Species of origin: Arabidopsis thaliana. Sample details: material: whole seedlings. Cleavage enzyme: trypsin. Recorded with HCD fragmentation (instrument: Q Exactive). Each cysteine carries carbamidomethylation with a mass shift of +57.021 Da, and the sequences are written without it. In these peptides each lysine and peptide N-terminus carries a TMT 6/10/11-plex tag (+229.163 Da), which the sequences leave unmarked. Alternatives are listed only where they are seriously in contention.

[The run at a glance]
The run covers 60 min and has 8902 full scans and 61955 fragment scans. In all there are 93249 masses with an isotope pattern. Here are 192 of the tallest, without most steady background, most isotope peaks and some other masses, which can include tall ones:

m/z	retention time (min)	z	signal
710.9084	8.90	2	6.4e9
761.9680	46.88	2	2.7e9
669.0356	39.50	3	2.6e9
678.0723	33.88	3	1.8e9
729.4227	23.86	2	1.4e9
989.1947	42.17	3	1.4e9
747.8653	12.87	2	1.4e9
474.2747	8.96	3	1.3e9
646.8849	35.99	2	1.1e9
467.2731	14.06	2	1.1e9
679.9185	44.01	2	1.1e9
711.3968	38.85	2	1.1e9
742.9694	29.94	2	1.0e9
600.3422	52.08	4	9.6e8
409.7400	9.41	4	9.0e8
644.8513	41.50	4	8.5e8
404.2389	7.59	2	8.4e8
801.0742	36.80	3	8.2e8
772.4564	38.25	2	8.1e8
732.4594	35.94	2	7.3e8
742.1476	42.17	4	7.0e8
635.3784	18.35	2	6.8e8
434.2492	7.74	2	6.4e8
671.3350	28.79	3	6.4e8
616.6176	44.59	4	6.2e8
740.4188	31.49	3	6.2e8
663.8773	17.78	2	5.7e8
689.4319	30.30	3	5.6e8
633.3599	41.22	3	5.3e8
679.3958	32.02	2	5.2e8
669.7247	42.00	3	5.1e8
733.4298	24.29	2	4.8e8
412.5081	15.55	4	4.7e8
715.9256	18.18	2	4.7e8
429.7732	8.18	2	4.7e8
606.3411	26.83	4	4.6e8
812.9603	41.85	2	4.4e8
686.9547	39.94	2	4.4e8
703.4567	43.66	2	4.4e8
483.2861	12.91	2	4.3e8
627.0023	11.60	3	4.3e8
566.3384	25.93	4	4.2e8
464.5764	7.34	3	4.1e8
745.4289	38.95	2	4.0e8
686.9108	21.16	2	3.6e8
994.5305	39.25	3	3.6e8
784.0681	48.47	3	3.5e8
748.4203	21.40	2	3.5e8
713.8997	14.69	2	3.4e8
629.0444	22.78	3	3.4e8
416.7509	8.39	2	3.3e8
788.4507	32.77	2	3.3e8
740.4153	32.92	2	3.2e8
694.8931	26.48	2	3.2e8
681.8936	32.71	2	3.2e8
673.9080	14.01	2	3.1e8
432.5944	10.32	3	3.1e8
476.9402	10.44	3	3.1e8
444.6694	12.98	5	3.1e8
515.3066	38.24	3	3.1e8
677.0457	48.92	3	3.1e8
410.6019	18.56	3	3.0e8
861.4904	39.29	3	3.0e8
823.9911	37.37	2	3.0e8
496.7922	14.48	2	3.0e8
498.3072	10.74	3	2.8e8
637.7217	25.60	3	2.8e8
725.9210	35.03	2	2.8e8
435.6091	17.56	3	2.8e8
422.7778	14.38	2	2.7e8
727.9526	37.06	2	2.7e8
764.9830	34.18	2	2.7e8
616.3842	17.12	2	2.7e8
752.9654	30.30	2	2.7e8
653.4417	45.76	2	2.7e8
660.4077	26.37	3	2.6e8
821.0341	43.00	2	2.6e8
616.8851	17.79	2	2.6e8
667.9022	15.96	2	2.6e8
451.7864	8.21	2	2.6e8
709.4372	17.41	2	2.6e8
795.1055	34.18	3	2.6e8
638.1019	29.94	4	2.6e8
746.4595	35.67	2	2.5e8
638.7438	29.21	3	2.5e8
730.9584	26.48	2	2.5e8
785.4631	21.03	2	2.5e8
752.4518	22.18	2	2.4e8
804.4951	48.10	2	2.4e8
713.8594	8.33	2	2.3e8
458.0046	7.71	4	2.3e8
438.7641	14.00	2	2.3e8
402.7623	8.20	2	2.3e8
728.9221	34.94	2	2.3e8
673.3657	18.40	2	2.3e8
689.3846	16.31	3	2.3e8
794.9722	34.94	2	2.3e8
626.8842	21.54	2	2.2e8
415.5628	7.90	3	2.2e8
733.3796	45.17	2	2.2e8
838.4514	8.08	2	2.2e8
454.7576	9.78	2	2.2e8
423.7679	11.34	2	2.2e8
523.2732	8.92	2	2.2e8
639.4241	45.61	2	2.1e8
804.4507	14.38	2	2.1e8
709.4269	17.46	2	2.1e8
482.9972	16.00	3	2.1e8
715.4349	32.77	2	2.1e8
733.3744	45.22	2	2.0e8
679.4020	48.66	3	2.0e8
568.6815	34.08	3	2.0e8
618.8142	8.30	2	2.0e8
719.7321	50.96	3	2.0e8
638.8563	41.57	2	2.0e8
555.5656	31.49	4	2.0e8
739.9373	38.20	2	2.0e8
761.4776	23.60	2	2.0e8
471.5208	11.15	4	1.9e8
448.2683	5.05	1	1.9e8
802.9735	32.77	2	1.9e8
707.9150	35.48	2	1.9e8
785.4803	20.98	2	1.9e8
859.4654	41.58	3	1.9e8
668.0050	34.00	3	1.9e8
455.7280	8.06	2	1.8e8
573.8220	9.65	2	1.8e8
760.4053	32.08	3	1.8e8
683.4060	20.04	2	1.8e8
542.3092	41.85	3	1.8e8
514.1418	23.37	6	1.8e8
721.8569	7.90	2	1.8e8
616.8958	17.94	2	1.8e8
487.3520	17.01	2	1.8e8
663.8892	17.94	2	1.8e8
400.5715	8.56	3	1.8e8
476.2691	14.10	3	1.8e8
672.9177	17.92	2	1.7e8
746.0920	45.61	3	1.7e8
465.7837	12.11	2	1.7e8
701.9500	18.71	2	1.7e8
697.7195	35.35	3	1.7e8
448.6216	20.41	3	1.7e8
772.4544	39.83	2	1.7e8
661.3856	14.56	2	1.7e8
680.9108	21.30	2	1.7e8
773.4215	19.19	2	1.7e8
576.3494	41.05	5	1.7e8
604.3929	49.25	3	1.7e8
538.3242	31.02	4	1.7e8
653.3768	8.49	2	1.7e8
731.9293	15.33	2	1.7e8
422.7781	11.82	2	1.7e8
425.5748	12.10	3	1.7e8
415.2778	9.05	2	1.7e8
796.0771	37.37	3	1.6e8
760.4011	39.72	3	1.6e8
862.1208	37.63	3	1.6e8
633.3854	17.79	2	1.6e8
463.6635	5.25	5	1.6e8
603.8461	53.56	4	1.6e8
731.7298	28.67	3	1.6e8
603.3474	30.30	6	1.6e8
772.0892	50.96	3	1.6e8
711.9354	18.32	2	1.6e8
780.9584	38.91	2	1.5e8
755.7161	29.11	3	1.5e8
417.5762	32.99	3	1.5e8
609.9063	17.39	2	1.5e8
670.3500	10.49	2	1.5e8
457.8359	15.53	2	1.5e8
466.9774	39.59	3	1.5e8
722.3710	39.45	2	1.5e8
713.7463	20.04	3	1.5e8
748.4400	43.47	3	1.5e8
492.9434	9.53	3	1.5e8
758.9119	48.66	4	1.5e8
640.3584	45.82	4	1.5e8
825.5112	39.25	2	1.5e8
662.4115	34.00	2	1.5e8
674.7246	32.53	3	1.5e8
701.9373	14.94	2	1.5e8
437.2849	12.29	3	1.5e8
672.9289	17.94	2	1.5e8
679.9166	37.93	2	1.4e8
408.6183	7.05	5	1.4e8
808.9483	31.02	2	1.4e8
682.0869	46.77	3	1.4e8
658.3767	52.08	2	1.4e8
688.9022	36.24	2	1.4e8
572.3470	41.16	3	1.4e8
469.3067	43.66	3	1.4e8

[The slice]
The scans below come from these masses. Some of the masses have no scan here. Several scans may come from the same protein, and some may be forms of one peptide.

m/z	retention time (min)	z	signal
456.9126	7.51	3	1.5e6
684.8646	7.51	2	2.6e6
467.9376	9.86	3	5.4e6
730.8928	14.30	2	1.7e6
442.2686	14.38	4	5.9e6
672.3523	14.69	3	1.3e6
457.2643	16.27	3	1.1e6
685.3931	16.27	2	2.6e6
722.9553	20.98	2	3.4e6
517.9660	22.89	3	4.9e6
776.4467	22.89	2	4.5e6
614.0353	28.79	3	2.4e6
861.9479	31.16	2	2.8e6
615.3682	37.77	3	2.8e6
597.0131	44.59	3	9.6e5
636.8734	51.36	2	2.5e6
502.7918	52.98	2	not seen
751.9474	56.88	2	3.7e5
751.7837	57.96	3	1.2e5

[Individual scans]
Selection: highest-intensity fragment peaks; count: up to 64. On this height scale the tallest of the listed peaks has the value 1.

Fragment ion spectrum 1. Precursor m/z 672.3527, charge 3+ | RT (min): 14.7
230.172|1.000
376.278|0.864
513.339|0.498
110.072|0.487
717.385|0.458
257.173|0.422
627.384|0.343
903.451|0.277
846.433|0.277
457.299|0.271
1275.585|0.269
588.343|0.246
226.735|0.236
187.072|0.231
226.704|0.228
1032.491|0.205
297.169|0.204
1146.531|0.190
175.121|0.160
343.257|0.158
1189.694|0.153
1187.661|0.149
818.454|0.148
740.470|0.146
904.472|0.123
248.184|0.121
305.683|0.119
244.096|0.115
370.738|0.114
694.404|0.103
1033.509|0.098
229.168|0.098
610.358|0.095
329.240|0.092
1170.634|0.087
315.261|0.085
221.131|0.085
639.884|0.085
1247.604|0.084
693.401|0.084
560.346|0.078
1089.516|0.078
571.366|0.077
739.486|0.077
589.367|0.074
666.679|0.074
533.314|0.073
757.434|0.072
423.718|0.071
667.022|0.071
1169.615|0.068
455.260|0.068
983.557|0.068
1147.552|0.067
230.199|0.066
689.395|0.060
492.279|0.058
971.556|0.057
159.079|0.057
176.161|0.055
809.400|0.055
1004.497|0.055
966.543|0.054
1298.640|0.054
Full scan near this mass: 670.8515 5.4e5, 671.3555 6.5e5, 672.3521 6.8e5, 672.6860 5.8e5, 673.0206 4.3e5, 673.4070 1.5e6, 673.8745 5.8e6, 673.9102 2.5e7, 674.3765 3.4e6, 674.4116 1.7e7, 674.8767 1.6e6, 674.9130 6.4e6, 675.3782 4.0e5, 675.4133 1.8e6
Ions assigned:
mz,ion
110.072,imm H
159.079,int. EG-CO
187.072,int. EG
230.172,tag ion
244.096,int. GEG
257.173,y2(2+)
305.683,y3-NH3(2+)
315.261,a1
343.257,b1
370.738,y4(2+)
376.278,y1
455.260,y6-NH3(2+)
457.299,b2
492.279,y7(2+)
513.339,y2
560.346,a3
588.343,b3
610.358,y3-NH3
627.384,y3
666.679,precursor-NH3(3+)
667.022,precursor-NH3(3+) iso1
689.395,a4
717.385,b4
740.470,y4
846.433,b5
903.451,b6
966.543,y7-NH3
983.557,y7
1004.497,a7
1032.491,b7
1033.509,b7 iso1
1089.516,b8
1146.531,b9
1147.552,b9 iso1
1169.615,y9
1170.634,y9 iso1
1275.585,b10
1298.640,y10
ID: INMEEGEGGELNHK
Confidence: 0.99

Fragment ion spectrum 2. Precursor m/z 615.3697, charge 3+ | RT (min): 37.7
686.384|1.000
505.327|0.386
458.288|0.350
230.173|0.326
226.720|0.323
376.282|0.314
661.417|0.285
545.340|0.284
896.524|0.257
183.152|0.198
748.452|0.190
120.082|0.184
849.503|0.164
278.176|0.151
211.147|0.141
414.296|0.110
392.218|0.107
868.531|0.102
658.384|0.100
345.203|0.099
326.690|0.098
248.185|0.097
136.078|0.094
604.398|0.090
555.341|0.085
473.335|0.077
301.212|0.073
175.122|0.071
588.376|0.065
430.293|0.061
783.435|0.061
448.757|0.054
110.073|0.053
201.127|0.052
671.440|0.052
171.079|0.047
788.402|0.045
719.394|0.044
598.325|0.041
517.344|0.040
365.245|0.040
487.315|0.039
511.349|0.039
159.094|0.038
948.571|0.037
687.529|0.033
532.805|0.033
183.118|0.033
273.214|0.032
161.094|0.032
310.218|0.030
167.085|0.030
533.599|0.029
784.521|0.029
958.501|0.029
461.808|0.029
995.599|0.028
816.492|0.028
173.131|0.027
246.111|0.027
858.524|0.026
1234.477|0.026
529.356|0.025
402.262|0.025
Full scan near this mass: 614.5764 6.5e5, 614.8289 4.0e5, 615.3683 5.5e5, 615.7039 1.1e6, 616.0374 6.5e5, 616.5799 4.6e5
Ions assigned:
mz,ion
173.131,int. VT-CO
183.118,int. VT-H2O
183.152,int. IP-CO
201.127,int. VT
211.147,int. IP
230.173,tag ion
246.111,int. TSG
310.218,int. PLV
345.203,b1
376.282,y1
430.293,a2
458.288,b2
487.315,y2-H2O
505.327,y2
555.341,b3
604.398,y3
658.384,a4
661.417,y4
686.384,b4
748.452,y5
783.435,b5
849.503,y6
868.531,a6
896.524,b6
948.571,y7
995.599,b7
ID: DIPMPLVTSGVEK
Confidence: 0.99

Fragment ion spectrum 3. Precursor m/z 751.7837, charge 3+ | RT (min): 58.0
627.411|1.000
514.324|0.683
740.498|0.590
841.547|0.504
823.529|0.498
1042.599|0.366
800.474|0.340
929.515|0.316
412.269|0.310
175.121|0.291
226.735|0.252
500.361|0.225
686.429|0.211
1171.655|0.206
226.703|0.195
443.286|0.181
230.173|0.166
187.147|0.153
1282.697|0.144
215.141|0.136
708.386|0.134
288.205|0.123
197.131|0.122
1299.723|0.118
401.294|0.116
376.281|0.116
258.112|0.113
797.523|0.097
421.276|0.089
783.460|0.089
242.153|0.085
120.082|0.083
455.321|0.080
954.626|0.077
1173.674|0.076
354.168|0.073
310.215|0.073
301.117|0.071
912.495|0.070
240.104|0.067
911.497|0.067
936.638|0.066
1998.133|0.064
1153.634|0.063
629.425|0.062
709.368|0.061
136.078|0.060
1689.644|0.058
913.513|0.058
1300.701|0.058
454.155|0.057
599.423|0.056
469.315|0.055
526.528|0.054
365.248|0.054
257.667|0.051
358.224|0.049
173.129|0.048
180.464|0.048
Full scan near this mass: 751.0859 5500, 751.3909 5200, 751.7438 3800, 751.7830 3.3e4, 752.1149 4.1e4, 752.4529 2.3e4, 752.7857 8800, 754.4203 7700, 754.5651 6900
Ions assigned:
mz,ion
175.121,y1
187.147,int. LT-CO
197.131,int. LT-H2O
215.141,int. LT
230.173,tag ion
240.104,int. QE-H2O
242.153,int. LQ
258.112,int. QE
288.205,y2
301.117,int. ENG
401.294,y3
443.286,b2
500.361,y4
514.324,b3
599.423,a4
627.411,b4
686.429,y6
740.498,b5
800.474,y7
823.529,b6-H2O
841.547,b6
911.497,y8-H2O
912.495,y8-NH3
913.513,y8-NH3 iso1
929.515,y8
954.626,b7
1042.599,y9
1153.634,y10-H2O
1171.655,y10
1282.697,y11-NH3
1299.723,y11
ID: NVALLTLQELENGEVLLR
Confidence: 0.99

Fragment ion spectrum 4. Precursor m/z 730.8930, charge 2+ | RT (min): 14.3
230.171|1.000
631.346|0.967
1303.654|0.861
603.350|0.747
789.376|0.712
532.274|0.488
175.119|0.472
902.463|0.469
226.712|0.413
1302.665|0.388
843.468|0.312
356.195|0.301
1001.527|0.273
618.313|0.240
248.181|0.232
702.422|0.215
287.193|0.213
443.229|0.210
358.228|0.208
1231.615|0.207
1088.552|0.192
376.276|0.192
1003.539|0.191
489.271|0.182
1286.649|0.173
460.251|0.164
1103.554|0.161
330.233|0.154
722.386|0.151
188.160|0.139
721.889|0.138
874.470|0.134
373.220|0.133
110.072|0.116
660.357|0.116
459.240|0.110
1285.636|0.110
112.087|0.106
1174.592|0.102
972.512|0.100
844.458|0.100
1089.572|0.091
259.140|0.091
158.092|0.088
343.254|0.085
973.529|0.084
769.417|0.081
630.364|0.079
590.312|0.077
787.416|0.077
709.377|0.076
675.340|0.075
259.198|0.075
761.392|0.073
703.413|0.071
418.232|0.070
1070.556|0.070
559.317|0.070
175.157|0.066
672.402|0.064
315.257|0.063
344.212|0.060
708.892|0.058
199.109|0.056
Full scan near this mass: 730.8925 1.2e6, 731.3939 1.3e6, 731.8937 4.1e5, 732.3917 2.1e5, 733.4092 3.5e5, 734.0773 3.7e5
Ions assigned:
mz,ion
112.087,imm R-NH3
158.092,y1-NH3
175.119,y1
199.109,int. PT
230.171,tag ion
259.140,y2-NH3
259.198,a1
287.193,b1
330.233,a2
356.195,y3-NH3
358.228,b2
373.220,y3
443.229,y4-NH3
460.251,y4
489.271,b3
559.317,y5
590.312,a4
618.313,b4
672.402,y6
675.340,b5
721.889,precursor-H2O(2+)
722.386,precursor-NH3(2+)
761.392,a6
769.417,y7-NH3
789.376,b6
843.468,y8
844.458,y8 iso1
874.470,a7
902.463,b7
972.512,y9
973.529,a8
1001.527,b8
1070.556,b9-H2O
1088.552,b9
1089.572,b9 iso1
1103.554,y10
1174.592,y11
1286.649,b11
ID: GAMEGNLVSPTR
Confidence: 0.90

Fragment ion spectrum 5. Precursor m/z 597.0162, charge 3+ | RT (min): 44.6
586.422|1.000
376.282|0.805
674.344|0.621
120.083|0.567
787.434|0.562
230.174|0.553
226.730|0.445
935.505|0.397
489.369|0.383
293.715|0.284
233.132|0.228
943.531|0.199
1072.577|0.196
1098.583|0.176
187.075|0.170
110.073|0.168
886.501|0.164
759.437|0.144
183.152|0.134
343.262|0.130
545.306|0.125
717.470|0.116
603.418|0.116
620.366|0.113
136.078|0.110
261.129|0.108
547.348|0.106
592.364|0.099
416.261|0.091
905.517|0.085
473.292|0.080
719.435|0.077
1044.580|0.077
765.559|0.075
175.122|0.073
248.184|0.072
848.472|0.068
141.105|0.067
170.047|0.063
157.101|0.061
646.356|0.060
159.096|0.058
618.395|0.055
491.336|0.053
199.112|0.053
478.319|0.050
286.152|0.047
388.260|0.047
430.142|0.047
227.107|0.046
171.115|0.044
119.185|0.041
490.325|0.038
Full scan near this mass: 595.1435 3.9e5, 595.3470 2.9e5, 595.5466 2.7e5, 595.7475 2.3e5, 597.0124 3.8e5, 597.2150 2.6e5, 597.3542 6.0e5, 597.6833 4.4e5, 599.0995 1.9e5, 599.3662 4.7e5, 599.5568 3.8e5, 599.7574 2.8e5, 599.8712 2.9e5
Ions assigned:
mz,ion
157.101,int. VG
159.096,imm W
187.075,int. GE
230.174,tag ion
293.715,y3(2+)
376.282,y1
388.260,a1
416.261,b1
489.369,y2
545.306,b2
586.422,y3
646.356,a3
674.344,b3
717.470,y4
759.437,a4
787.434,b4
886.501,b5
943.531,b6
1044.580,a7
1072.577,b7
ID: WEELVGEMPLK
Confidence: 0.99

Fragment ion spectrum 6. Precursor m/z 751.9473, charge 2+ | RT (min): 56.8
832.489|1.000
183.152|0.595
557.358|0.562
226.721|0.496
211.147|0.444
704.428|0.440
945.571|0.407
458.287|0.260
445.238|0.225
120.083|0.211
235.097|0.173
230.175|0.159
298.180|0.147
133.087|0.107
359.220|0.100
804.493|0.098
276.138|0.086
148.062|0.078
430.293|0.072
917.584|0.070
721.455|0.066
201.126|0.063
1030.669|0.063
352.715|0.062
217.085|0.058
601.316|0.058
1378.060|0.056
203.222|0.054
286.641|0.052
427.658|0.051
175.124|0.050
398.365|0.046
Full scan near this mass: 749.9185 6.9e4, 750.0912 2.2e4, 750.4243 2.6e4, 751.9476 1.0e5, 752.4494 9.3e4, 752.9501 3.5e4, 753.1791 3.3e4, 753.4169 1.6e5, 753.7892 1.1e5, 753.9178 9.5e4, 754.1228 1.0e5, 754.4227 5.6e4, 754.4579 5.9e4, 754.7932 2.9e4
Ions assigned:
mz,ion
120.083,imm F
148.062,y1
183.152,int. LP-CO
201.126,int. LS
211.147,int. LP
217.085,y2-H2O
230.175,tag ion
235.097,y2
276.138,int. FQ
298.180,int. PLS
359.220,b1
430.293,a2
445.238,y4
458.287,b2
557.358,b3
704.428,b4
804.493,a5
832.489,b5
917.584,a6
945.571,b6
ID: EVVFQLLPLSE
Confidence: 0.99

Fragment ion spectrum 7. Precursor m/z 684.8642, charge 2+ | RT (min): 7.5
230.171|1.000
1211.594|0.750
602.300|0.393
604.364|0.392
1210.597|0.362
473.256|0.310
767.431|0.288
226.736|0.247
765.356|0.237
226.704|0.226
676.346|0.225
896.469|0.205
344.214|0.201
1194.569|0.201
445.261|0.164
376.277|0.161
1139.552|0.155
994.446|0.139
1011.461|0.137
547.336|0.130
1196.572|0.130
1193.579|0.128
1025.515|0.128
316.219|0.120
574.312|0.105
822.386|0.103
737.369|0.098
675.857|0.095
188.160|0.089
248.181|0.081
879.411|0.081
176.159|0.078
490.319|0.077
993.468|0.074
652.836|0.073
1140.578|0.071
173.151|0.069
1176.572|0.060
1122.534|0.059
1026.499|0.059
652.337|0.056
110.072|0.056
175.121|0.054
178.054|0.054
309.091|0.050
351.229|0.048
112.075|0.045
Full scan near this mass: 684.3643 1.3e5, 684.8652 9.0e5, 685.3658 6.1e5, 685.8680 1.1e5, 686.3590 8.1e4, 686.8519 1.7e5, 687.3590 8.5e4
Ions assigned:
mz,ion
230.171,tag ion
316.219,a1
344.214,b1
376.277,y1
445.261,a2
473.256,b2
490.319,y2
547.336,y3
574.312,a3
602.300,b3
604.364,y4
675.857,precursor-H2O(2+)
676.346,precursor-NH3(2+)
737.369,a4
765.356,b4
767.431,y5
822.386,b5
879.411,b6
896.469,y6
1025.515,y7
ID: NEEYGGNK
Confidence: 0.90

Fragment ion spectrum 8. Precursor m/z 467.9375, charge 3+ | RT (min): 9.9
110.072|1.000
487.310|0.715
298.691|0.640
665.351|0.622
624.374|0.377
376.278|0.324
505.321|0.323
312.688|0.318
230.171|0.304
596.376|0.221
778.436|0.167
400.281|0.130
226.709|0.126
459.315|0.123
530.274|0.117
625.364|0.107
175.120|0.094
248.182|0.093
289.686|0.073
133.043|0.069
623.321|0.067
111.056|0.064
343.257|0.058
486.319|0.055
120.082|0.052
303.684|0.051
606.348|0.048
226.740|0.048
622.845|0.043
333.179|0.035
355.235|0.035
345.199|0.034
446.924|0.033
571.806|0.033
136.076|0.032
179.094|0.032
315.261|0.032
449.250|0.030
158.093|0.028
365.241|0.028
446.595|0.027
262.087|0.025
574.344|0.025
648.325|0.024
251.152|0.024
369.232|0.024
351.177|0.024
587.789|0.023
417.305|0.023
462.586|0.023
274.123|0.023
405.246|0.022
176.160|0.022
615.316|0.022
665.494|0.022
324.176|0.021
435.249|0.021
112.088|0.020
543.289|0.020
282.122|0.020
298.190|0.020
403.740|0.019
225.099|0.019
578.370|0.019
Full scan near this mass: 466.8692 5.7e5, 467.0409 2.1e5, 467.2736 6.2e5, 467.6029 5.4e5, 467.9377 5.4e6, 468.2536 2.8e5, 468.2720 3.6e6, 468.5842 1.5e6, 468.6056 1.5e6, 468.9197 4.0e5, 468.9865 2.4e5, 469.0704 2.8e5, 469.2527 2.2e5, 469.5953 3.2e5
Ions assigned: no ion series assigned
ID: not identified

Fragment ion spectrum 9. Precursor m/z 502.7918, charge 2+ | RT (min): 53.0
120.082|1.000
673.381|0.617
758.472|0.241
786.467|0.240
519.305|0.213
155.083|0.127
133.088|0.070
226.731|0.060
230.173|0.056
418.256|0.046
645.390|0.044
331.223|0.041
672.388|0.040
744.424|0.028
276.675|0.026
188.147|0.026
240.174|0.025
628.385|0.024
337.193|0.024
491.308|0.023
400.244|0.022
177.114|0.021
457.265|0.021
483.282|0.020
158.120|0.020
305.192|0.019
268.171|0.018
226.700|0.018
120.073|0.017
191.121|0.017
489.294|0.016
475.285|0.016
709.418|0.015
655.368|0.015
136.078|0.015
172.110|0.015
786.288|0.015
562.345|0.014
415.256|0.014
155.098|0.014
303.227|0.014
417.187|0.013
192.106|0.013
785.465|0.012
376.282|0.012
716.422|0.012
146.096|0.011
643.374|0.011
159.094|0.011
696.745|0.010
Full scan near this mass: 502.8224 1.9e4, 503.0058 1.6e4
Ions assigned:
mz,ion
230.173,tag ion
331.223,y2
400.244,y3-H2O
418.256,y3
643.374,y6
655.368,b5-H2O
673.381,b5
ID: MAGPSRR as its M+1 isotope
Confidence: 0.90

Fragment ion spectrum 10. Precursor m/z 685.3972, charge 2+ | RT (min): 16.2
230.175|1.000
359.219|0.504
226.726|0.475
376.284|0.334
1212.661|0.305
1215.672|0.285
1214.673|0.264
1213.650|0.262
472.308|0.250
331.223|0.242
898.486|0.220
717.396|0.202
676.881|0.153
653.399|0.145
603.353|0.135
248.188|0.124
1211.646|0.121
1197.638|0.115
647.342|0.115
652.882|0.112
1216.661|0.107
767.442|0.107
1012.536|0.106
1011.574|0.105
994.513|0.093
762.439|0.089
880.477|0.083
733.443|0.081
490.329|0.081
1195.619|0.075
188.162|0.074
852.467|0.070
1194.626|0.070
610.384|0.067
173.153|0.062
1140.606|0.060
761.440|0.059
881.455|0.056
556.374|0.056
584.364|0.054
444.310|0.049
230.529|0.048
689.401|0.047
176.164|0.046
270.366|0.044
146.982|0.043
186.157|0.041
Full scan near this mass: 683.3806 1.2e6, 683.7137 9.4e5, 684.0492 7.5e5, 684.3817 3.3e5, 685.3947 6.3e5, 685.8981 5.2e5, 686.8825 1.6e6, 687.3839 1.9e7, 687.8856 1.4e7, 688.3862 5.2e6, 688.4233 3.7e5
Ions assigned:
mz,ion
230.175,tag ion
331.223,a1
359.219,b1
376.284,y1
444.310,a2
472.308,b2
490.329,y2
603.353,b3
653.399,y3
676.881,precursor-NH3(2+)
689.401,a4
717.396,b4
767.442,y4
881.455,y5-NH3
898.486,y5
994.513,b6
1011.574,y6
ID: EIMNYNK
Confidence: 0.99

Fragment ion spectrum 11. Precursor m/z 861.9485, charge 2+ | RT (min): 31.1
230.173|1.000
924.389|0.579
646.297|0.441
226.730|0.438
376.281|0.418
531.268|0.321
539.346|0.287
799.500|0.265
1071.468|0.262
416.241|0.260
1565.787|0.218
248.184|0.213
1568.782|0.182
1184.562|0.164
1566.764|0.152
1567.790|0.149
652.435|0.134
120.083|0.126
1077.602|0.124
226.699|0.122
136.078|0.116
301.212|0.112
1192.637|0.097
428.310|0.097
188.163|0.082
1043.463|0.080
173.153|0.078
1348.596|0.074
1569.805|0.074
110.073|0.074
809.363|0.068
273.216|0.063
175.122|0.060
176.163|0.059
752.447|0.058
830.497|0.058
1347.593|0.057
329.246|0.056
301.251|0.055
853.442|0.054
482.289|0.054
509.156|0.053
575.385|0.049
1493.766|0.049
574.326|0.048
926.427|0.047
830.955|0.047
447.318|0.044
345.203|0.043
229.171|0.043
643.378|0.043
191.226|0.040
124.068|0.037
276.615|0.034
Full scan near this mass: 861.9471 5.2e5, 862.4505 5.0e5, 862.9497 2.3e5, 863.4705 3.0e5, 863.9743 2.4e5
Ions assigned:
mz,ion
120.083,imm F
136.078,imm Y
230.173,tag ion
273.216,a1
301.212,b1
376.281,y1
416.241,b2
509.156,int. DDDY
531.268,b3
539.346,y2
646.297,b4
652.435,y3
799.500,y4
809.363,b5
853.442,precursor-NH3(2+)
924.389,b6
1043.463,a7
1071.468,b7
1077.602,y6
1184.562,b8
1192.637,y7
1347.593,b9
1348.596,b9 iso1
ID: ADDDYDFLYK
Confidence: 0.99

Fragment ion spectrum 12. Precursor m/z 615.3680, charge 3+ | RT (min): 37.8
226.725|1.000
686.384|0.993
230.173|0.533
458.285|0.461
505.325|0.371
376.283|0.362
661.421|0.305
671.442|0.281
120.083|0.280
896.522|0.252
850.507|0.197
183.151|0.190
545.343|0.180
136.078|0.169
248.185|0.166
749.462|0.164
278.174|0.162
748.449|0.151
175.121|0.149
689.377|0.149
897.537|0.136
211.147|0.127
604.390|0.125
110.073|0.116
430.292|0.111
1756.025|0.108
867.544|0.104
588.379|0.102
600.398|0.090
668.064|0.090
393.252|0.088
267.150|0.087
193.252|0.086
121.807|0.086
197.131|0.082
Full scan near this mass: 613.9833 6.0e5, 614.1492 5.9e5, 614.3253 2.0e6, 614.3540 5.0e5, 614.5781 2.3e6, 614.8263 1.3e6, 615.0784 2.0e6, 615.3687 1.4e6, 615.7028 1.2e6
The same precursor as scan 2 and at about the same time. Shared peaks include that scan's b2, b4, b6, y1, y2, y3, y4 and y5.
Ions assigned:
mz,ion
230.173,tag ion
376.283,y1
430.292,a2
458.285,b2
505.325,y2
604.390,y3
661.421,y4
686.384,b4
748.449,y5
896.522,b6
897.537,b6 iso1
ID: DIPMPLVTSGVEK
Confidence: 0.99

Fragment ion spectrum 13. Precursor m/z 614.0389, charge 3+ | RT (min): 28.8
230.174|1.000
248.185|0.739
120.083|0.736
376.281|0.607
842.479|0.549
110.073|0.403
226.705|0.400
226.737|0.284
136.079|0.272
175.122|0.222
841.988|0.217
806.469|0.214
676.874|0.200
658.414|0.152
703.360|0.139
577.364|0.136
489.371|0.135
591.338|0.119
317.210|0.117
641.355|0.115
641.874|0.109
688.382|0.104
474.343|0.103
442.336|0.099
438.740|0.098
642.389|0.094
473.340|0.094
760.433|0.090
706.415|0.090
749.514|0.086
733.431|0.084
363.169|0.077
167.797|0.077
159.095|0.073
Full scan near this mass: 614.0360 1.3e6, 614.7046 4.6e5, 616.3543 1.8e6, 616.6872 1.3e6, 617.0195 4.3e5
Ions assigned: no ion series assigned
ID: no confident match

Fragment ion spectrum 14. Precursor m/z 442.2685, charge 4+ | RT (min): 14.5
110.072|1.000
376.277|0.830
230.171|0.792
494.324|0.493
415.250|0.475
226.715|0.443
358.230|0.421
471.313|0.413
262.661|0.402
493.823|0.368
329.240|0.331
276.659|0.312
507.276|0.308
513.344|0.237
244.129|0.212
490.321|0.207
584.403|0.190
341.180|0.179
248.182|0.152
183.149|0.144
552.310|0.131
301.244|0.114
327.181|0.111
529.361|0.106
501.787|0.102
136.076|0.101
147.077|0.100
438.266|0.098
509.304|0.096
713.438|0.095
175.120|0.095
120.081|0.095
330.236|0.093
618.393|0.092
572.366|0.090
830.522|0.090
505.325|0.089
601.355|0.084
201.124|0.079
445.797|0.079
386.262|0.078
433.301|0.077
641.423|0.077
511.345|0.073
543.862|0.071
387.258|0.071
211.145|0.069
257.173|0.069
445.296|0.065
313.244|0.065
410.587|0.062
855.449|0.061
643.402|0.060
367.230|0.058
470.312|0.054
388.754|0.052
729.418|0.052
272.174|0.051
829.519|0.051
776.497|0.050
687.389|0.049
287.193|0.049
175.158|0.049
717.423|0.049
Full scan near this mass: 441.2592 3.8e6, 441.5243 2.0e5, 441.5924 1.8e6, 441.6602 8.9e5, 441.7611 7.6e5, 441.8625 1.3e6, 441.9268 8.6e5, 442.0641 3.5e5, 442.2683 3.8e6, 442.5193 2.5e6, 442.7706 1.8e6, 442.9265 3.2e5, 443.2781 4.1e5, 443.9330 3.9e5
Ions assigned:
mz,ion
110.072,imm H
120.081,imm F
175.120,y1
230.171,tag ion
272.174,y2
276.659,b4(2+)
287.193,b1
330.236,a2
341.180,b5(2+)
358.230,b2
387.258,a3
388.754,y4(2+)
415.250,b3
445.296,y5(2+)
493.823,y6(2+)
552.310,b4
776.497,y4
ID: GAGHEVPLFKPR
Confidence: 0.90

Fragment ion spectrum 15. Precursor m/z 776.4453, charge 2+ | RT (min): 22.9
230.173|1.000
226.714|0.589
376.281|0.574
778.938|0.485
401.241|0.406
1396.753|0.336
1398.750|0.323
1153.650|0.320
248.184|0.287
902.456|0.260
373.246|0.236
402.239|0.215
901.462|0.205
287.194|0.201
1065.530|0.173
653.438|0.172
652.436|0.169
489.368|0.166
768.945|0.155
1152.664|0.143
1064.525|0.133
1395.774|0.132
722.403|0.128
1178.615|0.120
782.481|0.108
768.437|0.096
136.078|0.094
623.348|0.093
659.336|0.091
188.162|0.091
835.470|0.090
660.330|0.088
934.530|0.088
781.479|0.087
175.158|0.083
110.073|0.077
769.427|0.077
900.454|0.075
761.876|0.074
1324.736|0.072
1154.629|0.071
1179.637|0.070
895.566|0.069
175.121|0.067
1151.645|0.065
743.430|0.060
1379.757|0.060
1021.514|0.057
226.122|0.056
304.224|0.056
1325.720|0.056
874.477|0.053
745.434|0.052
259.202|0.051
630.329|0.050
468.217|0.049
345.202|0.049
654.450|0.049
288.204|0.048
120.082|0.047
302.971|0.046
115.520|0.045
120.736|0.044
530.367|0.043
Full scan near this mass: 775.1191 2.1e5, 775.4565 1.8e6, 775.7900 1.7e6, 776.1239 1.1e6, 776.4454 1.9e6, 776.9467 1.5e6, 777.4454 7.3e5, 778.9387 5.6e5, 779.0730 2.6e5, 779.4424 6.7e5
Ions assigned:
mz,ion
136.078,imm Y
230.173,tag ion
259.202,a1
287.194,b1
373.246,a2
376.281,y1
401.241,b2
402.239,b2 iso1
489.368,y2
652.436,y3
781.479,y4
900.454,b6
1151.645,y7
ID: GNPCLEYIK
Confidence: 0.95

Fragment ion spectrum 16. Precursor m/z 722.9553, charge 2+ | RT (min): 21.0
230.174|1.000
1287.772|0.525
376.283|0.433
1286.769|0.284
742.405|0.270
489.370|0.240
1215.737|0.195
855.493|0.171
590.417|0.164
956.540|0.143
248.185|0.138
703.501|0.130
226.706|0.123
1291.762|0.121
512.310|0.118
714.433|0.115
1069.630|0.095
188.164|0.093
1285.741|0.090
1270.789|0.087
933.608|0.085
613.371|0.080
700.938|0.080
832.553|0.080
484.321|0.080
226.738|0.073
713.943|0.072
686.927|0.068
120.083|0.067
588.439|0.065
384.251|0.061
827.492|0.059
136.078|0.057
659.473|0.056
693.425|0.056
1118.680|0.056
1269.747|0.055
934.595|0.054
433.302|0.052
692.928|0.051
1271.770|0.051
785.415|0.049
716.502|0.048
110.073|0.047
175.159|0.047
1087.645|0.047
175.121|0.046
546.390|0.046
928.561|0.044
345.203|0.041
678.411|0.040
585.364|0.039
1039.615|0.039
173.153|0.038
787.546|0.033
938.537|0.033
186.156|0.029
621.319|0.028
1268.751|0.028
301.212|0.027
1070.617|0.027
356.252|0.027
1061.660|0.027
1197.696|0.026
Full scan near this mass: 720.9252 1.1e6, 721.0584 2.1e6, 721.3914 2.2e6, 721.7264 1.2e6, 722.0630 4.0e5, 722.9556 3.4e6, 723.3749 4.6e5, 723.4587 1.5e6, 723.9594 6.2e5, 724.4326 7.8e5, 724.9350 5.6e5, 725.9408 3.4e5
Ions assigned:
mz,ion
230.174,tag ion
356.252,a2
376.283,y1
384.251,b2
484.321,a3
489.370,y2
512.310,b3
590.417,y3
703.501,y4
713.943,precursor-H2O(2+)
714.433,precursor-NH3(2+)
742.405,b5
827.492,a6
832.553,y5
855.493,b6
933.608,y6
938.537,b7-H2O
956.540,b7
1061.660,y7
1069.630,b8
1070.617,b8 iso1
1118.680,y8
ID: PGQTEITLK
Confidence: 0.99

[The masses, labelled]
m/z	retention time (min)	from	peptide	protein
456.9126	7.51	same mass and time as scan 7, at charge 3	NEEYGGNK	At2g33840
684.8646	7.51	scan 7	NEEYGGNK	At2g33840
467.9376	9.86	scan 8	unlabelled	-
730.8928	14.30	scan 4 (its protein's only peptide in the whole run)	GAMEGNLVSPTR	Regulator of chromosome condensation (RCC1) family protein (F4HQZ1) (rests on one peptide)
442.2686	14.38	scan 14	GAGHEVPLFKPR	SCPL25
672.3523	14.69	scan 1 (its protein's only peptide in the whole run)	INMEEGEGGELNHK	MYH9.10 (rests on one peptide)
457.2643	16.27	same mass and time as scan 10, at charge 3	EIMNYNK	SCPL25
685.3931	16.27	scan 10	EIMNYNK	SCPL25
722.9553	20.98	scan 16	PGQTEITLK	TIC110
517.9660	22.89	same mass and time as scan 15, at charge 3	GNPCLEYIK	At2g33840
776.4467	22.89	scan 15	GNPCLEYIK	At2g33840
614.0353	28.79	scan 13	unlabelled	-
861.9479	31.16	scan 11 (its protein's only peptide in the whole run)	ADDDYDFLYK	RABA1G (rests on one peptide)
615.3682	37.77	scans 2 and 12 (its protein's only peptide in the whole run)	DIPMPLVTSGVEK	HAG3 (rests on one peptide)
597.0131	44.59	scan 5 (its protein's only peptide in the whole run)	WEELVGEMPLK	CINV2 (or a close relative) (rests on one peptide)
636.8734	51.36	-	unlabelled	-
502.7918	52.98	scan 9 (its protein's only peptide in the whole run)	MAGPSRR as its M+1 isotope	ALA10 (rests on one peptide)
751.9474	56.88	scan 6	EVVFQLLPLSE	alpha-mannosidase (A0A7G2EPI2)
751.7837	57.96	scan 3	NVALLTLQELENGEVLLR	alpha-mannosidase (A0A7G2EPI2)

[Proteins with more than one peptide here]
- Scans 3 and 6: 2 peptides of alpha-mannosidase (AT9943_LOCUS12136, A0A7G2EPI2). These scans cover residues 846-856 and 1220-1237 of its 1357 residues.
- Scans 7 and 15: 2 peptides of Tyrosine--tRNA ligase 1, cytoplasmic (At2g33840, Q8S9J2). These scans cover residues 294-302 and 317-324 of its 385 residues.
- Scans 10 and 14: 2 peptides of Serine carboxypeptidase-like 25 (SCPL25, Q8L9Y0). These scans cover residues 197-203 and 444-455 of its 473 residues.